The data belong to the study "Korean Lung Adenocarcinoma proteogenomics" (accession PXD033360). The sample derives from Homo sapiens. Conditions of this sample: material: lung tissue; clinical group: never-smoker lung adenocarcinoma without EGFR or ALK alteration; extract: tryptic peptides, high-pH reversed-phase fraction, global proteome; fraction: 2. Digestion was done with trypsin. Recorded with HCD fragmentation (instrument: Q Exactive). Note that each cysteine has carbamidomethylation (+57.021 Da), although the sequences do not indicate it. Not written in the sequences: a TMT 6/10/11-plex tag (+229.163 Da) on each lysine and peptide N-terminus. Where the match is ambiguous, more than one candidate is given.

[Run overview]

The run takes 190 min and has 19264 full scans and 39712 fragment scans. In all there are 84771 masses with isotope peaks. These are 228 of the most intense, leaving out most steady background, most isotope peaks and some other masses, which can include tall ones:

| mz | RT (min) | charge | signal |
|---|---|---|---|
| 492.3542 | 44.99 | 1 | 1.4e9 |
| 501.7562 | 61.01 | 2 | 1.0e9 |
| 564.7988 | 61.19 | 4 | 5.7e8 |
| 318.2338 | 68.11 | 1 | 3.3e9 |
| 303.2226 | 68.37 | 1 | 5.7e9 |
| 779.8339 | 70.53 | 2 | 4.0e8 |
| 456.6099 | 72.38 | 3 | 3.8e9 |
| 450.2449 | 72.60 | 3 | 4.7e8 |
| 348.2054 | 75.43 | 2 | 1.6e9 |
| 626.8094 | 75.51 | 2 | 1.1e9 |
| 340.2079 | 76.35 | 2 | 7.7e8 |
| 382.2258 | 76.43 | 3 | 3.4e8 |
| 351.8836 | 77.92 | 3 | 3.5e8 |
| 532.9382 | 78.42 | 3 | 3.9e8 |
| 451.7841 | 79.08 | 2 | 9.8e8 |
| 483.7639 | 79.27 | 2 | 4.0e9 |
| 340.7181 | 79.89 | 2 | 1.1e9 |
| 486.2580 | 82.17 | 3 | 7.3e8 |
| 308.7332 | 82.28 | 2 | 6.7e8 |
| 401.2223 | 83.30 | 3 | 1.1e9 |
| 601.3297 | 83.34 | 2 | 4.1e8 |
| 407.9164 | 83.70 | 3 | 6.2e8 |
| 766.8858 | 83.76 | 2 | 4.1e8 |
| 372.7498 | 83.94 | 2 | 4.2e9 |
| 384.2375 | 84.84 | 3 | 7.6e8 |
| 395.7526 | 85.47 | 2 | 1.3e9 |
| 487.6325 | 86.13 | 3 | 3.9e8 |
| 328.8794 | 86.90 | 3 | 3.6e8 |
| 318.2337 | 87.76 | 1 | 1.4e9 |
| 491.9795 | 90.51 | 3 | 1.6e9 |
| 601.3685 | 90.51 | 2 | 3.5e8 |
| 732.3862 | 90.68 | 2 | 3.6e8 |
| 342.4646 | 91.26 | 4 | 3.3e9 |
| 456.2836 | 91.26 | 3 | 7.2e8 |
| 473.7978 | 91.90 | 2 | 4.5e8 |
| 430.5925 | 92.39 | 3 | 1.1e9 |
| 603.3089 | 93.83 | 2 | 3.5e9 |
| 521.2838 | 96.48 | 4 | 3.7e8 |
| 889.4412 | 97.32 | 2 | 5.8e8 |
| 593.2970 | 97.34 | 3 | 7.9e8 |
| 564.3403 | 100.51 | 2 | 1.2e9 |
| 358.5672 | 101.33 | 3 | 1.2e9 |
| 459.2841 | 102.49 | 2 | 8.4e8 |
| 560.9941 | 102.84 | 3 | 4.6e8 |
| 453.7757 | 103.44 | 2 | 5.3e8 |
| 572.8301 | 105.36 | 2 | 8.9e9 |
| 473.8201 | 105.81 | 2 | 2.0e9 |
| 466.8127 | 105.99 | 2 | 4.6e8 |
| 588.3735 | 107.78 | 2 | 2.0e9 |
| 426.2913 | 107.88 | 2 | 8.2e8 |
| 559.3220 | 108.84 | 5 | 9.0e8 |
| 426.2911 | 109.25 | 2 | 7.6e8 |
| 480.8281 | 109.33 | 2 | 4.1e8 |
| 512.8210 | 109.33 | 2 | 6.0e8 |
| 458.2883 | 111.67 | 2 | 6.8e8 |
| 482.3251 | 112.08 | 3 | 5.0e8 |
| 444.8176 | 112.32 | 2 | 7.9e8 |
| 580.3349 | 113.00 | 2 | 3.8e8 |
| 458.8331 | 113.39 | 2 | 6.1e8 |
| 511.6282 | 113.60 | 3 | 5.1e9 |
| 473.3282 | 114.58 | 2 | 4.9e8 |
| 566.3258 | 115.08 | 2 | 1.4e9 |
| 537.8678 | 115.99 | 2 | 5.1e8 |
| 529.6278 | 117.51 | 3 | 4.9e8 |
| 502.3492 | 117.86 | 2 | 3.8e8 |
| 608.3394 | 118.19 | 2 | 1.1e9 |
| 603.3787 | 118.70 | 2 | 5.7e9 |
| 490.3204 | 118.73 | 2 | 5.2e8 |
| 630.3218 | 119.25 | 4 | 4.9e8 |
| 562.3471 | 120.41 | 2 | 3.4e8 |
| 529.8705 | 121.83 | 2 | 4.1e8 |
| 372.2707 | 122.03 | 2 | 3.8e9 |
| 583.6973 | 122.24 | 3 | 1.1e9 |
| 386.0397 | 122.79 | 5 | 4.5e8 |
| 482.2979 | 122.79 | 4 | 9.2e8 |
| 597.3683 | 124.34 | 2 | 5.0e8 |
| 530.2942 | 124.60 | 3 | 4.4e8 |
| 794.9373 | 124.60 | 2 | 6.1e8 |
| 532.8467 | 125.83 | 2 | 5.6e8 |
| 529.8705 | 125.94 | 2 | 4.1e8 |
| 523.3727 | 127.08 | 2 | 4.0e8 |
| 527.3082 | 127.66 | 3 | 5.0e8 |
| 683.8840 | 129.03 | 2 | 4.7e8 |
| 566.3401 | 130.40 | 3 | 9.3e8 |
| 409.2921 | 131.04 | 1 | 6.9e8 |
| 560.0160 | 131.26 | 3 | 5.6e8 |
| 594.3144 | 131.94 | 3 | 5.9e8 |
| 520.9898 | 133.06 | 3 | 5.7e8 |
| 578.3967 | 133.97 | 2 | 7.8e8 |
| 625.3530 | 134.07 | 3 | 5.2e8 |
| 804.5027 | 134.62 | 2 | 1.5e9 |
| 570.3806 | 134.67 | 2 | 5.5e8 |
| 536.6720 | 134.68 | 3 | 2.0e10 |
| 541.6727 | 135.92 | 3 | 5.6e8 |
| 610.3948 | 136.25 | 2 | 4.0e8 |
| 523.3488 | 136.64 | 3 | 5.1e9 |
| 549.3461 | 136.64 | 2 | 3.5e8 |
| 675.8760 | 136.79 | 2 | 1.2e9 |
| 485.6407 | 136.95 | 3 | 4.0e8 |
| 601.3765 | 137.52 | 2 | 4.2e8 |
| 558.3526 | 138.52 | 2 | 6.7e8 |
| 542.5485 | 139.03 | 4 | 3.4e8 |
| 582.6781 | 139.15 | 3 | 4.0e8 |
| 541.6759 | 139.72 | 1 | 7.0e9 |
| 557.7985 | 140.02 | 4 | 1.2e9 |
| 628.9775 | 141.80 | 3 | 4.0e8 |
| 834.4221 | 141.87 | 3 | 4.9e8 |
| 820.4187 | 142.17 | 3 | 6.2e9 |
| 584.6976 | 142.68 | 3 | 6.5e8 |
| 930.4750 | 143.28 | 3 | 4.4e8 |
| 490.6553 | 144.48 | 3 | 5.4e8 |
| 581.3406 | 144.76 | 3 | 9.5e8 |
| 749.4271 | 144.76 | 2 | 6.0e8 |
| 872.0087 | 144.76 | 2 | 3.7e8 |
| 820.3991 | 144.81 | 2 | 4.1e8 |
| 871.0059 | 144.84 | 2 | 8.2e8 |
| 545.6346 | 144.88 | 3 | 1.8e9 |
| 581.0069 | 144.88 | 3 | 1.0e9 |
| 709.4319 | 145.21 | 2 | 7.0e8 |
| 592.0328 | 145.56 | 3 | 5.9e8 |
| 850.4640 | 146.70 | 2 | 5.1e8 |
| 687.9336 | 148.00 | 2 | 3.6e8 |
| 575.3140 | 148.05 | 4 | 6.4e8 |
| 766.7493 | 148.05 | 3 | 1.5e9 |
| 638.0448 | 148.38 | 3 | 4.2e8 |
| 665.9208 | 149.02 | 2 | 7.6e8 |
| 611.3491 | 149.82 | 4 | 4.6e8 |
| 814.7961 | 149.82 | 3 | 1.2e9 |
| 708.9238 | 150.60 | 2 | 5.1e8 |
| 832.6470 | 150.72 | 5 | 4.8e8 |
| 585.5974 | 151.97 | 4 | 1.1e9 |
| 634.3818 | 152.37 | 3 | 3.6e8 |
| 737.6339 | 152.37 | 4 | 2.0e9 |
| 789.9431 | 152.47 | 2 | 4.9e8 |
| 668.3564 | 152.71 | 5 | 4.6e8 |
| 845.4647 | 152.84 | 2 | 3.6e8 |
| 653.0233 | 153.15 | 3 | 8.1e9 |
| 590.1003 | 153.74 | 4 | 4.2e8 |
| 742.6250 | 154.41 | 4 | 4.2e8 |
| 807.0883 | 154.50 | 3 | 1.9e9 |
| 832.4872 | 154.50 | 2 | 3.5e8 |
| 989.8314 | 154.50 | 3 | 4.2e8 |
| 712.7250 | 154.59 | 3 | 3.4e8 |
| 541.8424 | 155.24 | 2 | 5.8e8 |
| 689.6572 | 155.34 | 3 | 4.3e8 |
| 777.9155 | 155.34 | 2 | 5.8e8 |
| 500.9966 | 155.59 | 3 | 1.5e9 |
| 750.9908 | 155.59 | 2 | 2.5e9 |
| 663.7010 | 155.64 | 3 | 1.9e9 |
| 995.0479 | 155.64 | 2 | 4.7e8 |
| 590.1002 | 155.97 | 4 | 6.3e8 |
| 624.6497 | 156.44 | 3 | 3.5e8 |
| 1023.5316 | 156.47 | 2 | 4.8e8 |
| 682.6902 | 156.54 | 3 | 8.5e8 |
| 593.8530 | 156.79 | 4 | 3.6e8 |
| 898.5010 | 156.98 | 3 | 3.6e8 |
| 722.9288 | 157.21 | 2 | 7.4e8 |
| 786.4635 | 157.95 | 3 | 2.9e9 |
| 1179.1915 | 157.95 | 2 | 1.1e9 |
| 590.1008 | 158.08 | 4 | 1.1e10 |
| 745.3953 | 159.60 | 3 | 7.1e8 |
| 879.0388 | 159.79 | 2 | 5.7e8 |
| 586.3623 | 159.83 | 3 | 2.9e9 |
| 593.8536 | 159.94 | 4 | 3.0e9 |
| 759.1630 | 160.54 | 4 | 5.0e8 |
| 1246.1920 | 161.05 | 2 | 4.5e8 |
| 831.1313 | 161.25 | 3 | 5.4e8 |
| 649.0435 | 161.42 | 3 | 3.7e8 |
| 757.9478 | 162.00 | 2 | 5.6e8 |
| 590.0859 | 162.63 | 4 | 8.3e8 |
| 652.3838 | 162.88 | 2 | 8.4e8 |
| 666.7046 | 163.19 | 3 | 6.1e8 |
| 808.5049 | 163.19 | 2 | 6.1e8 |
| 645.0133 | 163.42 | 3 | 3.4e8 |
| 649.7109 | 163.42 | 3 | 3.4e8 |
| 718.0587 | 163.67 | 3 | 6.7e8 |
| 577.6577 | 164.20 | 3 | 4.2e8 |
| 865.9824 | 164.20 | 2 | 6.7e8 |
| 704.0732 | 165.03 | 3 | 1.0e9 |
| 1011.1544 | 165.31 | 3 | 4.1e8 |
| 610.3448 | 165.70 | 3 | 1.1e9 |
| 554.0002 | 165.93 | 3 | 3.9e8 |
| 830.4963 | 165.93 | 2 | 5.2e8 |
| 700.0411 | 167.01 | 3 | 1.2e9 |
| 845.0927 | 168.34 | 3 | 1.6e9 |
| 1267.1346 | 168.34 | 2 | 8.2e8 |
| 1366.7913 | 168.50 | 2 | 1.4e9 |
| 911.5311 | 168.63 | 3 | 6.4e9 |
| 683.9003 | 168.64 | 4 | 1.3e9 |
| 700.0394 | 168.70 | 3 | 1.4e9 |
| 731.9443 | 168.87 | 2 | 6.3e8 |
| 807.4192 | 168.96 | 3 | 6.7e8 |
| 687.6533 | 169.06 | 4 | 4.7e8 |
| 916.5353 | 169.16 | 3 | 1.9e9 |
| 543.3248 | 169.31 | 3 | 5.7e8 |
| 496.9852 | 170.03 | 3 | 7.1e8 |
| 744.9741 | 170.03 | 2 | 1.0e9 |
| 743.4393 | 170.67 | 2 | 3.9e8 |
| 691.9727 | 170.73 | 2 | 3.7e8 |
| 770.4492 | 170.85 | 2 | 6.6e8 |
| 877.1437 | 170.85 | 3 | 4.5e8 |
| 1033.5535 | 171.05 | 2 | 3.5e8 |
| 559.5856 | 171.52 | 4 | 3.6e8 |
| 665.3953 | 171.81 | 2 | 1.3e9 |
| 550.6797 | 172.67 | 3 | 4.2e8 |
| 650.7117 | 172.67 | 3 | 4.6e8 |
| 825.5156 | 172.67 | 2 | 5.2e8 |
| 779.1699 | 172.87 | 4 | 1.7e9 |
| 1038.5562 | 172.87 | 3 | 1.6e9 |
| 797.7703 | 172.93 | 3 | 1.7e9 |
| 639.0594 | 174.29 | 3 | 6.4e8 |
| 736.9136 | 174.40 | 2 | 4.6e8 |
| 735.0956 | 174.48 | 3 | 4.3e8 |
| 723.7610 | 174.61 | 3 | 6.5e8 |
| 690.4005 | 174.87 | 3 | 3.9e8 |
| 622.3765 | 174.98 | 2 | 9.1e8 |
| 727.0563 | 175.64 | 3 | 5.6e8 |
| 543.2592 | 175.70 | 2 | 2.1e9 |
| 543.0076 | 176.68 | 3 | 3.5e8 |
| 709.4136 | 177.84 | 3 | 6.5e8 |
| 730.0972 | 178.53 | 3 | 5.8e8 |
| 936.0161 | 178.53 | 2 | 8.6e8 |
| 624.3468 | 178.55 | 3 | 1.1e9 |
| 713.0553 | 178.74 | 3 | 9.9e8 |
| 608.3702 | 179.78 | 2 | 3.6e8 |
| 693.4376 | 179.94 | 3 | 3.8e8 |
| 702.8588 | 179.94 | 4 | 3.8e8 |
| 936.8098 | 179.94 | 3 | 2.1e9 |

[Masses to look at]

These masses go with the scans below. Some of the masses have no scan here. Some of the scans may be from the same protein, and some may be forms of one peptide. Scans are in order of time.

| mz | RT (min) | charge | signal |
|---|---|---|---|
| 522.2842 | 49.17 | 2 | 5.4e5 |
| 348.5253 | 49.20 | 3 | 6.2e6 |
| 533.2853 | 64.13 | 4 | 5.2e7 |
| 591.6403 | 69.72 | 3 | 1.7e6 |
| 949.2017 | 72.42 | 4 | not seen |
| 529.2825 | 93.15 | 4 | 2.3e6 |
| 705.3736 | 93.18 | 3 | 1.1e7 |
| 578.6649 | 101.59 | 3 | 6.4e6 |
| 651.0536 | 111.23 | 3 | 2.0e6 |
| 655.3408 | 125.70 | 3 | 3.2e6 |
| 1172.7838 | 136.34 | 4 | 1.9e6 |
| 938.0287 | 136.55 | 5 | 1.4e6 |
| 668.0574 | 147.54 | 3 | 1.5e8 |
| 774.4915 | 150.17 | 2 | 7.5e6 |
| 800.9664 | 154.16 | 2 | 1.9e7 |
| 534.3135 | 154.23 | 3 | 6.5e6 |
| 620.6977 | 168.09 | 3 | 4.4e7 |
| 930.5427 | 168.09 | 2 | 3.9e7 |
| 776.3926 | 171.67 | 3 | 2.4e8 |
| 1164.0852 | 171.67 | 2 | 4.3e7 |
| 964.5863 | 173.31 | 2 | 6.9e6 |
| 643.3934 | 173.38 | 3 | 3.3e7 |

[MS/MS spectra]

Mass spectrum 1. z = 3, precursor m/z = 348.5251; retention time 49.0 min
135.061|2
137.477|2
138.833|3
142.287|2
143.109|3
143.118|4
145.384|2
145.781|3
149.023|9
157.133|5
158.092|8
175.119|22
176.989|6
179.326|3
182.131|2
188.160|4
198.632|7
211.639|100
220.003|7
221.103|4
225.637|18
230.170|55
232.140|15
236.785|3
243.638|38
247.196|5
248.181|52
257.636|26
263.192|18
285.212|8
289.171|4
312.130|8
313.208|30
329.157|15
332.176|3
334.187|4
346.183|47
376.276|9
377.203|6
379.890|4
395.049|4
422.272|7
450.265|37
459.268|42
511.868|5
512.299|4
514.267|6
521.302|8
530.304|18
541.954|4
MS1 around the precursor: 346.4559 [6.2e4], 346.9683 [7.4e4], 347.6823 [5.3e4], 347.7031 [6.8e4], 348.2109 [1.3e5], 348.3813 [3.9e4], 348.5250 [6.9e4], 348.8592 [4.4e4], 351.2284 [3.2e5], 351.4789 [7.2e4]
Leading candidate: M(+15.99)HAINGR
Confidence: very high, 99%
Other contenders: none
From: Ceruloplasmin (CP, P00450)
Peak identities: y1-17 = 158.092, y1 = 175.119, intact tag = 230.170, y2 = 232.140, b2^2 = 257.636, y3-17 = 329.157, y6^2 = 334.187, y3 = 346.183, b1 = 377.203, b2-64 = 450.265, y4 = 459.268, b2 = 514.267, b3-64 = 521.302, y5 = 530.304

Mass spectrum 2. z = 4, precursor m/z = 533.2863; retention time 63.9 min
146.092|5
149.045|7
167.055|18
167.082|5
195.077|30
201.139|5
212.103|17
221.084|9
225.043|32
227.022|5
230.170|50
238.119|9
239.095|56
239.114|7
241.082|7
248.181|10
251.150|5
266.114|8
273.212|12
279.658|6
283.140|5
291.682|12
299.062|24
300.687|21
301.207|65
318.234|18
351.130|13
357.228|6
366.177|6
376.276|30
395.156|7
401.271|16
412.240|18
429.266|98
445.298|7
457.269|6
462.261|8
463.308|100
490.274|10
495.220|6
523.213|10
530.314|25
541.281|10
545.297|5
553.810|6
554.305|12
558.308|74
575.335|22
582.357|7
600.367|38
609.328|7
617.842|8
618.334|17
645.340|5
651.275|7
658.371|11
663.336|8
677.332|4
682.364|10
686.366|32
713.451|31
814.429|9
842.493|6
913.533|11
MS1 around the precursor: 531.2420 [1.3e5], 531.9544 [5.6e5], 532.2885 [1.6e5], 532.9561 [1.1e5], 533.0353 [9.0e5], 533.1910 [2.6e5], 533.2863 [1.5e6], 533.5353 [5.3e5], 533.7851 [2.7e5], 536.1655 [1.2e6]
Leading candidate: AQEQQQQM(+15.99)AELHSK
Confidence: high, 90%
Other contenders: none
From: Ribosome-binding protein 1 (RRBP1, Q9P2E9)
Peak identities: intact tag = 230.170, LH internal = 251.150, a1 = 273.212, y3-18^2 = 291.682, y3^2 = 300.687, b1 = 301.207, y4^2 = 357.228, y1 = 376.276, a2 = 401.271, b2-17 = 412.240, b2 = 429.266, y2-18 = 445.298, y6^2 = 457.269, y2 = 463.308, a3 = 530.314, b3-17 = 541.281, b3 = 558.308, y3-18 = 582.357, y3 = 600.367, a4 = 658.371, b4 = 686.366, y4 = 713.451, b5 = 814.429, y5 = 842.493, y6 = 913.533

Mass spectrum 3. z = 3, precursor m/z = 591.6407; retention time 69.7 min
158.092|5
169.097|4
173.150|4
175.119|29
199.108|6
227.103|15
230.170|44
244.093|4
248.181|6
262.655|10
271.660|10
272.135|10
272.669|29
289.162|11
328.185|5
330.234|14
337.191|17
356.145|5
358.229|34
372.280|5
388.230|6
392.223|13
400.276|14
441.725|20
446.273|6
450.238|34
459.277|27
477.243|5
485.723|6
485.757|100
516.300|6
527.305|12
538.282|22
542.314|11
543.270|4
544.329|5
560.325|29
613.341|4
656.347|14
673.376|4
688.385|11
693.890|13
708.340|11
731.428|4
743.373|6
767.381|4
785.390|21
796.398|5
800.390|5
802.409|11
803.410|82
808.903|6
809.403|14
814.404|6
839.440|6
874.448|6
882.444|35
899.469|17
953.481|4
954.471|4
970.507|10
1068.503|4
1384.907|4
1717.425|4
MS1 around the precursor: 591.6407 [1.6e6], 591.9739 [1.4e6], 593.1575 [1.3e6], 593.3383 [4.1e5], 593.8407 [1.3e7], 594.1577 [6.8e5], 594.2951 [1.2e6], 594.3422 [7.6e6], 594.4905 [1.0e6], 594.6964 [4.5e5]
Leading candidate: QTTQDAPEEVRNR
Confidence: very high, 99%
Other contenders: none
From: Spliceosome-associated protein CWC15 homolog (CWC15, Q9P013)
Peak identities: y1-17 = 158.092, AP internal = 169.097, y1 = 175.119, PE-28 internal = 199.108, PE internal = 227.103, intact tag = 230.170, QD internal = 244.093, y2-17 = 272.135, y4^2 = 272.669, y2 = 289.162, y5-18^2 = 328.185, a1 = 330.234, y5^2 = 337.191, PEE internal = 356.145, b1 = 358.229, y7-17^2 = 441.725, y7^2 = 450.238, b2 = 459.277, y8-17^2 = 477.243, y8^2 = 485.757, y4-17 = 527.305, b3-18 = 542.314, y9^2 = 543.270, y4 = 544.329, b3 = 560.325, y5-17 = 656.347, y5 = 673.376, b4 = 688.385, y12^2 = 708.340, y6 = 802.409, b5 = 803.410, b6 = 874.448, y7-17 = 882.444, y7 = 899.469, b7-18 = 953.481, b7-17 = 954.471, y8 = 970.507, y9-17 = 1068.503

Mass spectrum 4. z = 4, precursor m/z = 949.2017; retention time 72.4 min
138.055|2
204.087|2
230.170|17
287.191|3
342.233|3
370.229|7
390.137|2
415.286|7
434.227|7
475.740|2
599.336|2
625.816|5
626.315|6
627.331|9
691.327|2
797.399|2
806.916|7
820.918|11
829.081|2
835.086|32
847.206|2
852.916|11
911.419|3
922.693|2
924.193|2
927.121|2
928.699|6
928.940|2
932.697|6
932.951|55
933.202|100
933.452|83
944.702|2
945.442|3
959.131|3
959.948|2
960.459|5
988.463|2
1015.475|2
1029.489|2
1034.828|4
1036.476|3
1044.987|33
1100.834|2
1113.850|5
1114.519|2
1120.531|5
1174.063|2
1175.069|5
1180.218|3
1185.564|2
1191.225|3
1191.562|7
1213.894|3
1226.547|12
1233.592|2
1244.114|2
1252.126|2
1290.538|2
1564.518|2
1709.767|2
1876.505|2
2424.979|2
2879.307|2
Leading candidate: unidentified

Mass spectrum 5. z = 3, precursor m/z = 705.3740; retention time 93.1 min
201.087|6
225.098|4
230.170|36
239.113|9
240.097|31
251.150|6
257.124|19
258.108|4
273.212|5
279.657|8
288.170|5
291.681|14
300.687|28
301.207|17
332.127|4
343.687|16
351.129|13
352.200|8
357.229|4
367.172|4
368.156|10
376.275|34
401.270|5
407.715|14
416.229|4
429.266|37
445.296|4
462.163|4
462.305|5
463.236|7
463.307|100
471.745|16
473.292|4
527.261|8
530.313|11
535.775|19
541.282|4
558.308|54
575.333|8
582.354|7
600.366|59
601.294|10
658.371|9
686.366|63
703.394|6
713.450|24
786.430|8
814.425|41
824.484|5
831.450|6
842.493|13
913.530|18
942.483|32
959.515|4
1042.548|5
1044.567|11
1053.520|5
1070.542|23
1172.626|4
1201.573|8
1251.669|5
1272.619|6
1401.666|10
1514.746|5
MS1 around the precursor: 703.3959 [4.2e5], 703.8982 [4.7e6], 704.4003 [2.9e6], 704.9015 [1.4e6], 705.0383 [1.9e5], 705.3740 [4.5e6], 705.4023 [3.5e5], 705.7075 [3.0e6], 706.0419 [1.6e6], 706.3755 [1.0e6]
Relative to scan 2, this peptide measures about 16.02 Da lighter. Shared peaks include scan 2's y1, y2, y3, y3^2, y4, y4^2, y5 and y6.
Leading candidate: AQEQQQQMAELHSK
Confidence: very high, 99%
Other contenders: none
From: Ribosome-binding protein 1 (RRBP1, Q9P2E9)
Peak identities: AE internal = 201.087, HS internal = 225.098, intact tag = 230.170, QE-18 internal = 240.097, LH internal = 251.150, QQ internal = 257.124, QE internal = 258.108, a1 = 273.212, y3-18^2 = 291.681, y3^2 = 300.687, b1 = 301.207, MAE internal = 332.127, y4^2 = 357.229, y1 = 376.275, a2 = 401.270, b2 = 429.266, y2-18 = 445.296, y2 = 463.307, a3 = 530.313, b3-17 = 541.282, b3 = 558.308, y3-18 = 582.354, y3 = 600.366, a4 = 658.371, b4 = 686.366, y4 = 713.450, a5 = 786.430, b5 = 814.425, y5-18 = 824.484, y5 = 842.493, y6 = 913.530, b6 = 942.483, a7 = 1042.548, y7 = 1044.567, b7-17 = 1053.520, b7 = 1070.542, y8 = 1172.626, b8 = 1201.573, b9 = 1272.619, b10 = 1401.666, b11 = 1514.746

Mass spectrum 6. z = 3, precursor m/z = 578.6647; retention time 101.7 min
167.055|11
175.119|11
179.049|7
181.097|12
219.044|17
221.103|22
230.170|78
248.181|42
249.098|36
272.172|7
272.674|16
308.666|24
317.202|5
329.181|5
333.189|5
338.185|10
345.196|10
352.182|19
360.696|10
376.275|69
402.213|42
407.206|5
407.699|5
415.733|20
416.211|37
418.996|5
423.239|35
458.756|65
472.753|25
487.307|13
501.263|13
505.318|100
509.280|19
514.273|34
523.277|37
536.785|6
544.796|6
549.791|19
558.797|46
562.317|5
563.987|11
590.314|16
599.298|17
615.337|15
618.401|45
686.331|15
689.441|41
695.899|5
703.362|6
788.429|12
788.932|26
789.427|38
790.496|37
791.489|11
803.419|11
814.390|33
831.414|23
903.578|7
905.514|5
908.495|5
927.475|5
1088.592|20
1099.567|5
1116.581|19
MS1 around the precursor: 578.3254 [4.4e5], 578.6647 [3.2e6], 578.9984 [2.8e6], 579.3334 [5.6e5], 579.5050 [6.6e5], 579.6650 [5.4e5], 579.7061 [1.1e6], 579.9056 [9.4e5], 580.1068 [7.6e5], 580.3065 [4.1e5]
Leading candidate: DRDSQITAIEK
Confidence: very high, 99%
Other contenders: none
From: RNA polymerase II-associated factor 1 homolog (PAF1, Q8N7H5)
Peak identities: intact tag = 230.170, b3^2 = 308.666, a1 = 317.202, SQI internal = 329.181, b1 = 345.196, b4^2 = 352.182, y1 = 376.275, b5-18^2 = 407.206, b5-17^2 = 407.699, b5^2 = 416.211, b6^2 = 472.753, y2-18 = 487.307, y2 = 505.318, b7-18^2 = 514.273, b7^2 = 523.277, b8-18^2 = 549.791, b8^2 = 558.797, b3-17 = 599.298, b9^2 = 615.337, y3 = 618.401, b4-17 = 686.331, y4 = 689.441, b4 = 703.362, a5 = 803.419, b5-17 = 814.390, b5 = 831.414, y6 = 903.578, b6-17 = 927.475, a8 = 1088.592, b8-17 = 1099.567, b8 = 1116.581

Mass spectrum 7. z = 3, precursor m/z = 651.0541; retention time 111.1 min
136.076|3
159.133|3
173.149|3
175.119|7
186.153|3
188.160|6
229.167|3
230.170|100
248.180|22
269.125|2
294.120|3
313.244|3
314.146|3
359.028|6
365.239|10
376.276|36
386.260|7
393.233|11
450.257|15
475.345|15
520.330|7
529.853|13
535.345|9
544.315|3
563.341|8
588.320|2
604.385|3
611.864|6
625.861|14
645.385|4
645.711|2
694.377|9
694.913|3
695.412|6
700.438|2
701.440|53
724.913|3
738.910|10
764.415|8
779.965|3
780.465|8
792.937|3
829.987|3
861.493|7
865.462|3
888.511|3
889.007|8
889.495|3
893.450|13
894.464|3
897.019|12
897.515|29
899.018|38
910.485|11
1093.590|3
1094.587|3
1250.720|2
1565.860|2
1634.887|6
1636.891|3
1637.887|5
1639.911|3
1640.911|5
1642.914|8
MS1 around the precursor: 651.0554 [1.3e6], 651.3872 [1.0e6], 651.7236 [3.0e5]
Leading candidate: YGISNEKPEVK
Confidence: very high, 99%
Other contenders: none
From: RNA polymerase II-associated factor 1 homolog (PAF1, Q8N7H5)
Peak identities: immonium Y = 136.076, intact tag = 230.170, a1 = 365.239, y1 = 376.276, b1 = 393.233, b2 = 450.257, y2 = 475.345, y5^2 = 529.853, a3 = 535.345, b3 = 563.341, y3 = 604.385, b7^2 = 625.861, prec-17^3 = 645.385, y8^2 = 694.913, y4 = 701.440, b9^2 = 738.910, b5 = 764.415, y10^2 = 779.965, a6 = 865.462, b6 = 893.450, b7 = 1250.720

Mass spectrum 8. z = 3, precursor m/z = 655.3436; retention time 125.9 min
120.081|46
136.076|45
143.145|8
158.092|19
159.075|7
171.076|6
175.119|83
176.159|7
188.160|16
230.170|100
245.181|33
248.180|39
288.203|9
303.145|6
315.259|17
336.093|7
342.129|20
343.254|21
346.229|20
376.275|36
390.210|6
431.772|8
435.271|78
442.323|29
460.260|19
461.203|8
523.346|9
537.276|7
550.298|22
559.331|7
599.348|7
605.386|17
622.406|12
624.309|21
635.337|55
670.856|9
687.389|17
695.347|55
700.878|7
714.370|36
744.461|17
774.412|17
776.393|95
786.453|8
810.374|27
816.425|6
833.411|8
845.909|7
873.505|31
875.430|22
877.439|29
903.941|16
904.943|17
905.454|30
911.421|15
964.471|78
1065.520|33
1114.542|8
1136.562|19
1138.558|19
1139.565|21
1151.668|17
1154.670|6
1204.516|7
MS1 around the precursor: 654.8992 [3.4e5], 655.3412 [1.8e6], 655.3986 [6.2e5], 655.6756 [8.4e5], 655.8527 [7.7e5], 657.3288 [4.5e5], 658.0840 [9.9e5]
Leading candidate: LVYREYTDASFTNR
Confidence: very high, 99%
Other contenders: none
From: Ceruloplasmin (CP, P00450)
Peak identities: immonium F = 120.081, immonium Y = 136.076, y1-17 = 158.092, y1 = 175.119, intact tag = 230.170, a1 = 315.259, b1 = 343.254, y3 = 390.210, b2 = 442.323, y4 = 537.276, b3 = 605.386, y5 = 624.309, b8^2 = 635.337, b9^2 = 670.856, y6 = 695.347, b10^2 = 714.370, b4-17 = 744.461, y7 = 810.374, b5-17 = 873.505, y8 = 911.421

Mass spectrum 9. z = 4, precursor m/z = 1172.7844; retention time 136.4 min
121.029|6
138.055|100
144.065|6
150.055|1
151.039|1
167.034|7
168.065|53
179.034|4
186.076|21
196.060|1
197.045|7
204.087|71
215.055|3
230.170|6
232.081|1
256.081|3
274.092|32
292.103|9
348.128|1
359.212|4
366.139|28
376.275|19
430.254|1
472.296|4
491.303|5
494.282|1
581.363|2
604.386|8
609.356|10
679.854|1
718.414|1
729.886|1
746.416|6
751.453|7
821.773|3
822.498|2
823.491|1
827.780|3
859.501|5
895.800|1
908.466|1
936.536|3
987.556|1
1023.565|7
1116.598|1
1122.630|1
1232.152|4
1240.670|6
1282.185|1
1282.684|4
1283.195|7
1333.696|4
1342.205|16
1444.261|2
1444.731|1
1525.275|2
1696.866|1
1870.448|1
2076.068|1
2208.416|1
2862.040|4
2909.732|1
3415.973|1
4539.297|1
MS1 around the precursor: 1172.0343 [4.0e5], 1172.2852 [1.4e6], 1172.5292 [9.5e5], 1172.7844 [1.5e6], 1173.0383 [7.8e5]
Leading candidate: ELHHLQEQNVSNAFLDK plus an N-glycan near 2206 Da; its composition is open, taking the precursor as the M+2 isotope peak
Confidence: high, 90%
Other contenders: none
From: Ceruloplasmin (CP, P00450)
Peak identities: oxonium HexNAc fragment = 138.055, oxonium HexNAc fragment = 144.065, oxonium HexNAc-2H2O = 168.065, oxonium HexNAc-H2O = 186.076, oxonium HexNAc = 204.087, intact tag = 230.170, oxonium NeuAc-H2O = 274.092, oxonium NeuAc = 292.103, b1 = 359.212, oxonium HexHexNAc = 366.139, y1 = 376.275, b5^2 = 430.254, b2 = 472.296, y2 = 491.303, b6^2 = 494.282, a3 = 581.363, y3 = 604.386, b3 = 609.356, b9^2 = 679.854, a4 = 718.414, b4 = 746.416, y4 = 751.453, y5 = 822.498, b5 = 859.501, y6 = 936.536, b6 = 987.556, y7 = 1023.565, b7 = 1116.598, y8 = 1122.630, Y0^2 = 1240.670, Y1^2 = 1342.205

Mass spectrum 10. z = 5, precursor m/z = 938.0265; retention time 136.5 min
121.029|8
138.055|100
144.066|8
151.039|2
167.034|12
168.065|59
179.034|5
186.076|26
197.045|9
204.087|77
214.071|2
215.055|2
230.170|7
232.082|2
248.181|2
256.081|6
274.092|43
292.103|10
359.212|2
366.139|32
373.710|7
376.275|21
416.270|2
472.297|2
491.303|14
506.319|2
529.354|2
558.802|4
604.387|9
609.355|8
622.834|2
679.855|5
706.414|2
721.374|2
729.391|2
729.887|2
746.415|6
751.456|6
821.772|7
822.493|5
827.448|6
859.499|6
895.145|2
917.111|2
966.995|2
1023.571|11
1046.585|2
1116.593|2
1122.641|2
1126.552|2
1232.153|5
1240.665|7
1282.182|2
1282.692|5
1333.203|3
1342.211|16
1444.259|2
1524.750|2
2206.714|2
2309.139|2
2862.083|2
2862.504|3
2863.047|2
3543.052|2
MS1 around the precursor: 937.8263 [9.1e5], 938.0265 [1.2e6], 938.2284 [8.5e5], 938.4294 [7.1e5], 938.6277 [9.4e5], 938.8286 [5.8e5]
Leading candidate: ELHHLQEQN(+2204.77)VSNAFLDK as its M+1 isotope
Confidence: high, 90%
Other contenders: none
From: Ceruloplasmin (CP, P00450)
Peak identities: oxonium HexNAc fragment = 138.055, oxonium HexNAc fragment = 144.066, oxonium HexNAc-2H2O = 168.065, oxonium HexNAc-H2O = 186.076, oxonium HexNAc = 204.087, intact tag = 230.170, oxonium NeuAc-H2O = 274.092, oxonium NeuAc = 292.103, b1 = 359.212, oxonium HexHexNAc = 366.139, b4^2 = 373.710, y1 = 376.275, b2 = 472.297, y2 = 491.303, b7^2 = 558.802, y3 = 604.387, b3 = 609.355, b8^2 = 622.834, b9^2 = 679.855, b10^2 = 729.391, b10^2 iso1 = 729.887, b4 = 746.415, y4 = 751.456, y5 = 822.493, Y0^3 = 827.448, b5 = 859.499, Y1^3 = 895.145, y7 = 1023.571, b7 = 1116.593, y8 = 1122.641, Y0^2 = 1240.665, Y1^2 = 1342.211

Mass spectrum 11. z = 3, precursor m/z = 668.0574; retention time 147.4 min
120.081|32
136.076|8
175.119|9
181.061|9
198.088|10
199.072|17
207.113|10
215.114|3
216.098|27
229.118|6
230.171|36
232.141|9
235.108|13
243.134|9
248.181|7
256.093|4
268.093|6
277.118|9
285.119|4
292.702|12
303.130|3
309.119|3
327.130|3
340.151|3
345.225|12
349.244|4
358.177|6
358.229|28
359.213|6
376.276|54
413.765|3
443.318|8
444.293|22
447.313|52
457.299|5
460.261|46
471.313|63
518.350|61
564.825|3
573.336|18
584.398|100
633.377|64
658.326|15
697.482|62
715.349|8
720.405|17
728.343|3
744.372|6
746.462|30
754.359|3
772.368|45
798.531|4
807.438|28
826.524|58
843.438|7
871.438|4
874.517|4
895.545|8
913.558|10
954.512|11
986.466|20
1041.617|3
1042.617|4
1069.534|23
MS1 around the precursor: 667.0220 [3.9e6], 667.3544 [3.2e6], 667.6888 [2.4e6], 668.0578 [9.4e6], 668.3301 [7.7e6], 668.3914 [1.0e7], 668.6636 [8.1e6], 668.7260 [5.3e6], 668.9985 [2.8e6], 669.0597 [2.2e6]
Leading candidate: QLLLESQSQLDAAK
Confidence: very high, 99%
Other contenders: none
From: Ribosome-binding protein 1 (RRBP1, Q9P2E9)
Peak identities: SQ-18 internal = 198.088, SQ internal = 216.098, LD internal = 229.118, intact tag = 230.171, LE internal = 243.134, SQS-18 internal = 285.119, SQS internal = 303.130, b1 = 358.229, y1 = 376.276, a2 = 443.318, y2 = 447.313, b2 = 471.313, y3 = 518.350, b3 = 584.398, y4 = 633.377, b4 = 697.482, y5 = 746.462, a5 = 798.531, b5 = 826.524, y6 = 874.517, b6-18 = 895.545, b6 = 913.558, b7 = 1041.617, b7 iso1 = 1042.617

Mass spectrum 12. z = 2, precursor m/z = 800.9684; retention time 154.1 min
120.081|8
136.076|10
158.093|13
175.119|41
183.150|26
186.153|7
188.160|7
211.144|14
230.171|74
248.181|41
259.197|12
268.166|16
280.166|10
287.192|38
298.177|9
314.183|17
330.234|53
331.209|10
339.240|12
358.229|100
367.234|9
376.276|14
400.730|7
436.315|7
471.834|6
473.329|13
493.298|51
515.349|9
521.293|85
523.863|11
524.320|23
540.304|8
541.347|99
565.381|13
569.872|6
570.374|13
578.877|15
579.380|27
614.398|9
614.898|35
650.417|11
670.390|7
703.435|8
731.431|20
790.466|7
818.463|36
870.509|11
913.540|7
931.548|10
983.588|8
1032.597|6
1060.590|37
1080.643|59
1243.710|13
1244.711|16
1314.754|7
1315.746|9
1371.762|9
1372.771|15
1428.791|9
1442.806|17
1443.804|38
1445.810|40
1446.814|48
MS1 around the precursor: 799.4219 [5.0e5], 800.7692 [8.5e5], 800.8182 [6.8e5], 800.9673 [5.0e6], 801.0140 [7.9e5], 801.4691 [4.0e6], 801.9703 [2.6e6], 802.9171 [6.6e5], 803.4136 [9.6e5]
Leading candidate: GAYPLSIEPIGVR
Confidence: very high, 99%
Other contenders: none
From: Ceruloplasmin (CP, P00450)
Peak identities: immonium Y = 136.076, y1-17 = 158.093, y1 = 175.119, PL-28 internal = 183.150, PL internal = 211.144, intact tag = 230.171, a1 = 259.197, PIG internal = 268.166, PLS-18 internal = 280.166, b1 = 287.192, PLS internal = 298.177, y3-17 = 314.183, a2 = 330.234, y3 = 331.209, b2 = 358.229, PIGV internal = 367.234, a3 = 493.298, b3 = 521.293, y5-17 = 524.320, PLSIE internal = 540.304, y5 = 541.347, y6 = 670.390, a5 = 703.435, b5 = 731.431, a6 = 790.466, b6 = 818.463, y8 = 870.509, b7-18 = 913.540, b7 = 931.548, y9 = 983.588, a8 = 1032.597, b8 = 1060.590, y10 = 1080.643, y11 = 1243.710, y11 iso1 = 1244.711, y12 = 1314.754

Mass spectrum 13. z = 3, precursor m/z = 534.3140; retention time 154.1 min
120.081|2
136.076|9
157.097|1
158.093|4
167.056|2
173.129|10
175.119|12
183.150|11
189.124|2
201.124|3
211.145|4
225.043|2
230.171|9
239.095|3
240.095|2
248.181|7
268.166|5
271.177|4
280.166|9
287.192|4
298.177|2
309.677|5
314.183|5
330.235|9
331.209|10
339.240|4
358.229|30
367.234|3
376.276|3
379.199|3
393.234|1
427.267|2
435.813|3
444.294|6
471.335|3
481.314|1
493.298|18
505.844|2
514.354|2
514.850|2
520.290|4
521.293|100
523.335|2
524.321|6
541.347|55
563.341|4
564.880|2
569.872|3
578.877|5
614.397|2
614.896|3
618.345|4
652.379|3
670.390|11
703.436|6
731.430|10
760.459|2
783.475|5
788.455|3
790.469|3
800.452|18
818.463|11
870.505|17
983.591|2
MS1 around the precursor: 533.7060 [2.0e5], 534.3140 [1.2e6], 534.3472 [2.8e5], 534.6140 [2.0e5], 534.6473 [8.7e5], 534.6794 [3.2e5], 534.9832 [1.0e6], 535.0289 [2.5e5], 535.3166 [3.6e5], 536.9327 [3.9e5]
The same neutral mass as scan 12, at another charge and at about the same time. Recurring here: scan 12's b5, b6, y1, y3, y5, y6, y8 and y9.
Leading candidate: GAYPLSIEPIGVR
Confidence: very high, 99%
Other contenders: none
From: Ceruloplasmin (CP, P00450)
Peak identities: immonium Y = 136.076, GV internal = 157.097, y1-17 = 158.093, LS-28 internal = 173.129, y1 = 175.119, PL-28 internal = 183.150, LS internal = 201.124, PL internal = 211.145, intact tag = 230.171, PIG internal = 268.166, y5^2 = 271.177, PLS-18 internal = 280.166, b1 = 287.192, PLS internal = 298.177, y3-17 = 314.183, a2 = 330.235, y3 = 331.209, b2 = 358.229, PIGV internal = 367.234, y4-17 = 427.267, y4 = 444.294, a3 = 493.298, b3 = 521.293, y5-17 = 524.321, y5 = 541.347, b4 = 618.345, y6-18 = 652.379, y6 = 670.390, a5 = 703.436, b5 = 731.430, y7 = 783.475, a6 = 790.469, b6-18 = 800.452, b6 = 818.463, y8 = 870.505, y9 = 983.591

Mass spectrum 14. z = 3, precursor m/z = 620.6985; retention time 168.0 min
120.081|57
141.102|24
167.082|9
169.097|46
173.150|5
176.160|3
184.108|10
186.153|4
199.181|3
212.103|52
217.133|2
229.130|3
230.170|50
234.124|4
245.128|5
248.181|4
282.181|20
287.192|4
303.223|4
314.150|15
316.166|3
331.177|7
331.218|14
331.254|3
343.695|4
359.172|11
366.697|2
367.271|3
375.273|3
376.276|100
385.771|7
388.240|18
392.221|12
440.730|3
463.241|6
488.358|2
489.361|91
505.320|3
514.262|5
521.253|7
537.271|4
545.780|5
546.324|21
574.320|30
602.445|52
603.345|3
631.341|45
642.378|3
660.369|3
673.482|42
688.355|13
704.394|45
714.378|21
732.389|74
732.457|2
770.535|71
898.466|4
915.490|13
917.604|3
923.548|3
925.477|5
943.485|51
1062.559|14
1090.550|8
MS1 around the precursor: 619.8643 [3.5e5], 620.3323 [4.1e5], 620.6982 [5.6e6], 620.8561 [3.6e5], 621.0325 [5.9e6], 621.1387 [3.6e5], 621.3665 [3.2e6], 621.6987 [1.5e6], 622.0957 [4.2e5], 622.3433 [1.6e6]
Leading candidate: TGWGTPNFPALLK
Confidence: very high, 99%
Other contenders: none
From: Tripeptidyl-peptidase 1 (TPP1, O14773)
Peak identities: immonium F = 120.081, PA-28 internal = 141.102, PA internal = 169.097, PN-28 internal = 184.108, PN internal = 212.103, FP-28 internal = 217.133, intact tag = 230.170, FP internal = 245.128, PAL internal = 282.181, a1 = 303.223, FPA internal = 316.166, b1 = 331.218, PNF internal = 359.172, y1 = 376.276, y5^2 = 385.771, b2 = 388.240, y2 = 489.361, a3 = 546.324, b3 = 574.320, y3 = 602.445, a4 = 603.345, b4 = 631.341, y4 = 673.482, a5 = 704.394, b5-18 = 714.378, b5 = 732.389, y5 = 770.535, a7 = 915.490, y6 = 917.604, b7-18 = 925.477, b7 = 943.485, a8 = 1062.559, b8 = 1090.550

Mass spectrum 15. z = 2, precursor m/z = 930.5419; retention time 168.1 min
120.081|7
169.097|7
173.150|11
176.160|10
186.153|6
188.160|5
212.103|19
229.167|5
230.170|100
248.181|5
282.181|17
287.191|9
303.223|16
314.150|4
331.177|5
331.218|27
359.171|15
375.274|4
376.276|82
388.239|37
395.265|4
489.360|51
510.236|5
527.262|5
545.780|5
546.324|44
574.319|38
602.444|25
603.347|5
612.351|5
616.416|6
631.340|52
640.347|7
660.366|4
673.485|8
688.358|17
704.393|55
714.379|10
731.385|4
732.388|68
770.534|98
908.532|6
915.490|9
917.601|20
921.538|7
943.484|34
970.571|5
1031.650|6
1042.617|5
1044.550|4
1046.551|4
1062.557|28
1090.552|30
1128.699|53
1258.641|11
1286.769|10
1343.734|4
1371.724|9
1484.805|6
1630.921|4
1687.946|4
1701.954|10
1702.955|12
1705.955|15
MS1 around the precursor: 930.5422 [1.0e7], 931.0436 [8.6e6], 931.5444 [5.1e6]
Same neutral mass as scan 14, in a different charge state and at about the same time. Shared peaks include that scan's b7, b8, y1, y2, y3, y4, y5 and y6.
Leading candidate: TGWGTPNFPALLK
Confidence: very high, 99%
Other contenders: none
From: Tripeptidyl-peptidase 1 (TPP1, O14773)
Peak identities: immonium F = 120.081, PA internal = 169.097, PN internal = 212.103, intact tag = 230.170, PAL internal = 282.181, a1 = 303.223, b1 = 331.218, PNF internal = 359.171, y1 = 376.276, b2 = 388.239, PALL internal = 395.265, y2 = 489.360, PNFPA internal = 527.262, a3 = 546.324, b3 = 574.319, y3 = 602.444, a4 = 603.347, b4 = 631.340, PNFPAL internal = 640.347, y4 = 673.485, a5 = 704.393, b5-18 = 714.379, b5 = 732.388, y5 = 770.534, a7 = 915.490, y6 = 917.601, prec-18^2 = 921.538, b7 = 943.484, y7 = 1031.650, a8 = 1062.557, b8 = 1090.552, y8 = 1128.699, b10 = 1258.641, y10 = 1286.769, a11 = 1343.734, b11 = 1371.724, b12 = 1484.805

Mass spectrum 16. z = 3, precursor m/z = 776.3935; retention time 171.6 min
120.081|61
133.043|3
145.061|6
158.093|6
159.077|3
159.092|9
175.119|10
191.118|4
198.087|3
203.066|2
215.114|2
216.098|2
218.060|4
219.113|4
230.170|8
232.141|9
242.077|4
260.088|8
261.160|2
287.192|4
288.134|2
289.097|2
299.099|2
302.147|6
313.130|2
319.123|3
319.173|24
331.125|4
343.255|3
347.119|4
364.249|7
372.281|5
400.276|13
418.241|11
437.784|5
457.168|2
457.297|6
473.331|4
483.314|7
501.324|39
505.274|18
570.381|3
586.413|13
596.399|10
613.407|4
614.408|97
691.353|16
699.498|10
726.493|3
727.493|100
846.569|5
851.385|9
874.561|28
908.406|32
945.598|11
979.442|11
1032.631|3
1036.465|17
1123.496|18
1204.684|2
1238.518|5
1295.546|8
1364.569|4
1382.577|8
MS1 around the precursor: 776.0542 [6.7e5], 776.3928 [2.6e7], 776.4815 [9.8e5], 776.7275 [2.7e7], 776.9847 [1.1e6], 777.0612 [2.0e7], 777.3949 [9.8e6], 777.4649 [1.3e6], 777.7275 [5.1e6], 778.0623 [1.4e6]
Leading candidate: GLTLLFASGDSGAGCWSVSGR
Confidence: very high, 99%
Other contenders: none
From: Tripeptidyl-peptidase 1 (TPP1, O14773)
Peak identities: immonium F = 120.081, immonium C(cam) = 133.043, SG internal = 145.061, y1-17 = 158.093, AS internal = 159.077, immonium W = 159.092, y1 = 175.119, FA-28 internal = 191.118, ASG-18 internal = 198.087, DS internal = 203.066, y2-17 = 215.114, ASG internal = 216.098, GC internal = 218.060, FA internal = 219.113, intact tag = 230.170, y2 = 232.141, SGD-18 internal = 242.077, SGD internal = 260.088, LF internal = 261.160, b1 = 287.192, AGC internal = 289.097, y3-17 = 302.147, CW-28 internal = 319.123, y3 = 319.173, ASGD internal = 331.125, CW internal = 347.119, a2 = 372.281, b2 = 400.276, y4 = 418.241, a3 = 473.331, b3-18 = 483.314, b3 = 501.324, y5 = 505.274, a4 = 586.413, b4-18 = 596.399, b4 = 614.408, y6 = 691.353, a5 = 699.498, b5 = 727.493, a6 = 846.569, y7 = 851.385, b6 = 874.561, y8 = 908.406, b7 = 945.598, y9 = 979.442, b8 = 1032.631, y10 = 1036.465, y11 = 1123.496, b10 = 1204.684, y12 = 1238.518, y13 = 1295.546, y14-18 = 1364.569, y14 = 1382.577

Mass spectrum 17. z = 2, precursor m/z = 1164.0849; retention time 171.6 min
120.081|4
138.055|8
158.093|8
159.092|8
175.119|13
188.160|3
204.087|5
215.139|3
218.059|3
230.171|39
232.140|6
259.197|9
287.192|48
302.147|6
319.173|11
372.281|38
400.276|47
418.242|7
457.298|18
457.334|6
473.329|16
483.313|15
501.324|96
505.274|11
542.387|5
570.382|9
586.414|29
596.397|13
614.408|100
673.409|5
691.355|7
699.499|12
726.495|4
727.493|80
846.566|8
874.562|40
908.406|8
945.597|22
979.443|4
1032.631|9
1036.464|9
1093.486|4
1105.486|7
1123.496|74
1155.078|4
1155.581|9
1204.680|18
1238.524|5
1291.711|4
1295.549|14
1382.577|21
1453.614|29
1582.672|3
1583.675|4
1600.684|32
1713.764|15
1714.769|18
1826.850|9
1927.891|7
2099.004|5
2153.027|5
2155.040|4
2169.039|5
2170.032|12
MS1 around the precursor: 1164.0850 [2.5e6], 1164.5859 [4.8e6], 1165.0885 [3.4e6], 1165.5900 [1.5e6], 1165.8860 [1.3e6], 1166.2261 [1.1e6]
Same neutral mass as scan 16, in a different charge state and at about the same time. Recurring here: scan 16's y6, y8, y9, y10, y11, y12, y13 and y14.
Leading candidate: GLTLLFASGDSGAGCWSVSGR
Confidence: very high, 99%
Other contenders: none
From: Tripeptidyl-peptidase 1 (TPP1, O14773)
Peak identities: immonium F = 120.081, y1-17 = 158.093, immonium W = 159.092, y1 = 175.119, LT internal = 215.139, GC internal = 218.059, intact tag = 230.171, y2 = 232.140, a1 = 259.197, b1 = 287.192, y3-17 = 302.147, y3 = 319.173, a2 = 372.281, b2 = 400.276, y4 = 418.242, a3 = 473.329, b3-18 = 483.313, b3 = 501.324, y5 = 505.274, a4 = 586.414, b4-18 = 596.397, b4 = 614.408, y6 = 691.355, a5 = 699.499, b5 = 727.493, a6 = 846.566, b6 = 874.562, y8 = 908.406, b7 = 945.597, y9 = 979.443, b8 = 1032.631, y10 = 1036.464, y11-18 = 1105.486, y11 = 1123.496, prec-18^2 = 1155.078, prec-17^2 = 1155.581, b10 = 1204.680, y12 = 1238.524, b11 = 1291.711, y13 = 1295.549, y14 = 1382.577, y15 = 1453.614, y16-18 = 1582.672, y16-18 iso1 = 1583.675, y16 = 1600.684, y17 = 1713.764, y17 iso1 = 1714.769, y18 = 1826.850, y19 = 1927.891

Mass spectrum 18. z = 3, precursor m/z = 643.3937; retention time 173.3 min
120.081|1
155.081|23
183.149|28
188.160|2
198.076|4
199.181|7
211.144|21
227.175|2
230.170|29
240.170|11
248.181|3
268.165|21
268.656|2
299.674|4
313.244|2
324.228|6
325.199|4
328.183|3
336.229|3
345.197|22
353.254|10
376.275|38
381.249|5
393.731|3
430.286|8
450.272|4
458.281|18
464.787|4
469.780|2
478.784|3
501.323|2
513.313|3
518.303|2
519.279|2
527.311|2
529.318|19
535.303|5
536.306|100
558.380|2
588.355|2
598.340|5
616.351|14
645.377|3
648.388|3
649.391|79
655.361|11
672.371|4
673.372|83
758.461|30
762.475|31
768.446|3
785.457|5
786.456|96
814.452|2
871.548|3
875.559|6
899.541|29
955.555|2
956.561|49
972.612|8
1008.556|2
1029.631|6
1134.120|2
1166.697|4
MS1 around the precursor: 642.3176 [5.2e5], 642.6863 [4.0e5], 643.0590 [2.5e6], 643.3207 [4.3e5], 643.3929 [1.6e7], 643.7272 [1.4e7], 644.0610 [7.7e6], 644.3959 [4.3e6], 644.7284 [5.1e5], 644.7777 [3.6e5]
Leading candidate: DIASGLIGPLIICK
Confidence: very high, 99%
Other contenders: none
From: Ceruloplasmin (CP, P00450)
Peak identities: GP internal = 155.081, PL-28 internal = 183.149, LI-28 internal = 199.181, PL internal = 211.144, LI internal = 227.175, intact tag = 230.170, IGP internal = 268.165, y2^2 = 268.656, PLI internal = 324.228, y3^2 = 325.199, b1 = 345.197, y1 = 376.275, LIGP internal = 381.249, a2 = 430.286, b2 = 458.281, a3 = 501.323, y2-17 = 519.279, b3 = 529.318, y2 = 536.306, a4 = 588.355, b4-18 = 598.340, b4 = 616.351, a5 = 645.377, y3 = 649.391, b5-18 = 655.361, b5 = 673.372, a6 = 758.461, y4 = 762.475, b6-18 = 768.446, b6 = 786.456, a7 = 871.548, y5 = 875.559, b7 = 899.541, b8 = 956.561, y6 = 972.612, y7 = 1029.631, b10 = 1166.697

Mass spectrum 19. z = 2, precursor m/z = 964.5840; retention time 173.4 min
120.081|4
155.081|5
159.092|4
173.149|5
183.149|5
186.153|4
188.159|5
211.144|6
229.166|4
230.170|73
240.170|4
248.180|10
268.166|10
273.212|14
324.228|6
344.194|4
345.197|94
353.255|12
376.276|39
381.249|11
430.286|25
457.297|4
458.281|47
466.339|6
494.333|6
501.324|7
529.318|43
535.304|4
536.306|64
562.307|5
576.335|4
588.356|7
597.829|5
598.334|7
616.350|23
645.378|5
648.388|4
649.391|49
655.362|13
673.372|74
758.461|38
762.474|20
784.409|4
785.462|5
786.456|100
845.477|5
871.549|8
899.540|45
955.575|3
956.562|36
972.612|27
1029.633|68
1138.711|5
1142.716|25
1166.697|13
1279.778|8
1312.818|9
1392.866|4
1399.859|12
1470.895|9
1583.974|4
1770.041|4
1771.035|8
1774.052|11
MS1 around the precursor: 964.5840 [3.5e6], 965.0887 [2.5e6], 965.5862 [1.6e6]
Same neutral mass as scan 18, at another charge and at about the same time. Shared peaks include scan 18's b8, b10, y1, y2, y3, y4, y6 and y7.
Leading candidate: DIASGLIGPLIICK
Confidence: very high, 99%
Other contenders: none
From: Ceruloplasmin (CP, P00450)
Peak identities: GP internal = 155.081, PL-28 internal = 183.149, PL internal = 211.144, intact tag = 230.170, IGP internal = 268.166, PLI internal = 324.228, b1 = 345.197, y1 = 376.276, LIGP internal = 381.249, a2 = 430.286, b2 = 458.281, a3 = 501.324, b3 = 529.318, y2 = 536.306, a4 = 588.356, b4-18 = 598.334, b4 = 616.350, a5 = 645.378, y3 = 649.391, b5-18 = 655.362, b5 = 673.372, a6 = 758.461, y4 = 762.474, b6 = 786.456, a7 = 871.549, b7 = 899.540, prec-18^2 = 955.575, b8 = 956.562, y6 = 972.612, y7 = 1029.633, a10 = 1138.711, y8 = 1142.716, b10 = 1166.697, b11 = 1279.778, y10 = 1312.818, b12 = 1392.866, y11 = 1399.859, y12 = 1470.895, y13 = 1583.974

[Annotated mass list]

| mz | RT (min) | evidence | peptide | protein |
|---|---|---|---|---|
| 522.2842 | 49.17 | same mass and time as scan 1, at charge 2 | M(+15.99)HAINGR | CP |
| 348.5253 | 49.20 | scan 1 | M(+15.99)HAINGR | CP |
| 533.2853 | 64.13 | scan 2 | AQEQQQQM(+15.99)AELHSK | RRBP1 |
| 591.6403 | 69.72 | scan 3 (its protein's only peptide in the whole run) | QTTQDAPEEVRNR | CWC15 (rests on one peptide) |
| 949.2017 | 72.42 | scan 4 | not assigned | - |
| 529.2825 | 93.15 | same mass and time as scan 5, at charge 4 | AQEQQQQMAELHSK | RRBP1 |
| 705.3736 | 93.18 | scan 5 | AQEQQQQMAELHSK | RRBP1 |
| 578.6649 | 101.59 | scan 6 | DRDSQITAIEK | PAF1 |
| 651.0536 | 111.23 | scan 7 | YGISNEKPEVK | PAF1 |
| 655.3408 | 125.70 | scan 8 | LVYREYTDASFTNR | CP |
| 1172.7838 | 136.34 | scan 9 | ELHHLQEQNVSNAFLDK plus an N-glycan near 2206 Da; its composition is open, taking the precursor as the M+2 isotope peak | CP |
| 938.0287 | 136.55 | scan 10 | ELHHLQEQN(+2204.77)VSNAFLDK as its M+1 isotope | CP |
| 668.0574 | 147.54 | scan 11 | QLLLESQSQLDAAK | RRBP1 |
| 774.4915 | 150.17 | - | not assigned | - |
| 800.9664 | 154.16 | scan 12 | GAYPLSIEPIGVR | CP |
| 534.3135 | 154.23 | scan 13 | GAYPLSIEPIGVR | CP |
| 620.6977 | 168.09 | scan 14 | TGWGTPNFPALLK | TPP1 |
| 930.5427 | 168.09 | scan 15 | TGWGTPNFPALLK | TPP1 |
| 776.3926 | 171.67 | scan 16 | GLTLLFASGDSGAGCWSVSGR | TPP1 |
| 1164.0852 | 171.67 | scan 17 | GLTLLFASGDSGAGCWSVSGR | TPP1 |
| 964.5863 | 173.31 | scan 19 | DIASGLIGPLIICK | CP |
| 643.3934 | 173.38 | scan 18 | DIASGLIGPLIICK | CP |

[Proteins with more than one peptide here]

- Scans 1, 8, 9, 10, 12, 13, 18 and 19: 5 peptides of Ceruloplasmin (CP, P00450). These scans cover residues 188-201, 423-436, 469-481, 754-770 and 958-964 of its 1065 residues.
- Scans 2, 5 and 11: 2 peptides of Ribosome-binding protein 1 (RRBP1, Q9P2E9). These scans cover residues 908-921 and 1228-1241 of its 1410 residues.
- Scans 6 and 7: 2 peptides of RNA polymerase II-associated factor 1 homolog (PAF1, Q8N7H5). These scans cover residues 144-154 and 171-181 of its 531 residues.
- Scans 14, 15, 16 and 17: 2 peptides of Tripeptidyl-peptidase 1 (TPP1, O14773). These scans cover residues 351-371 and 546-558 of its 563 residues.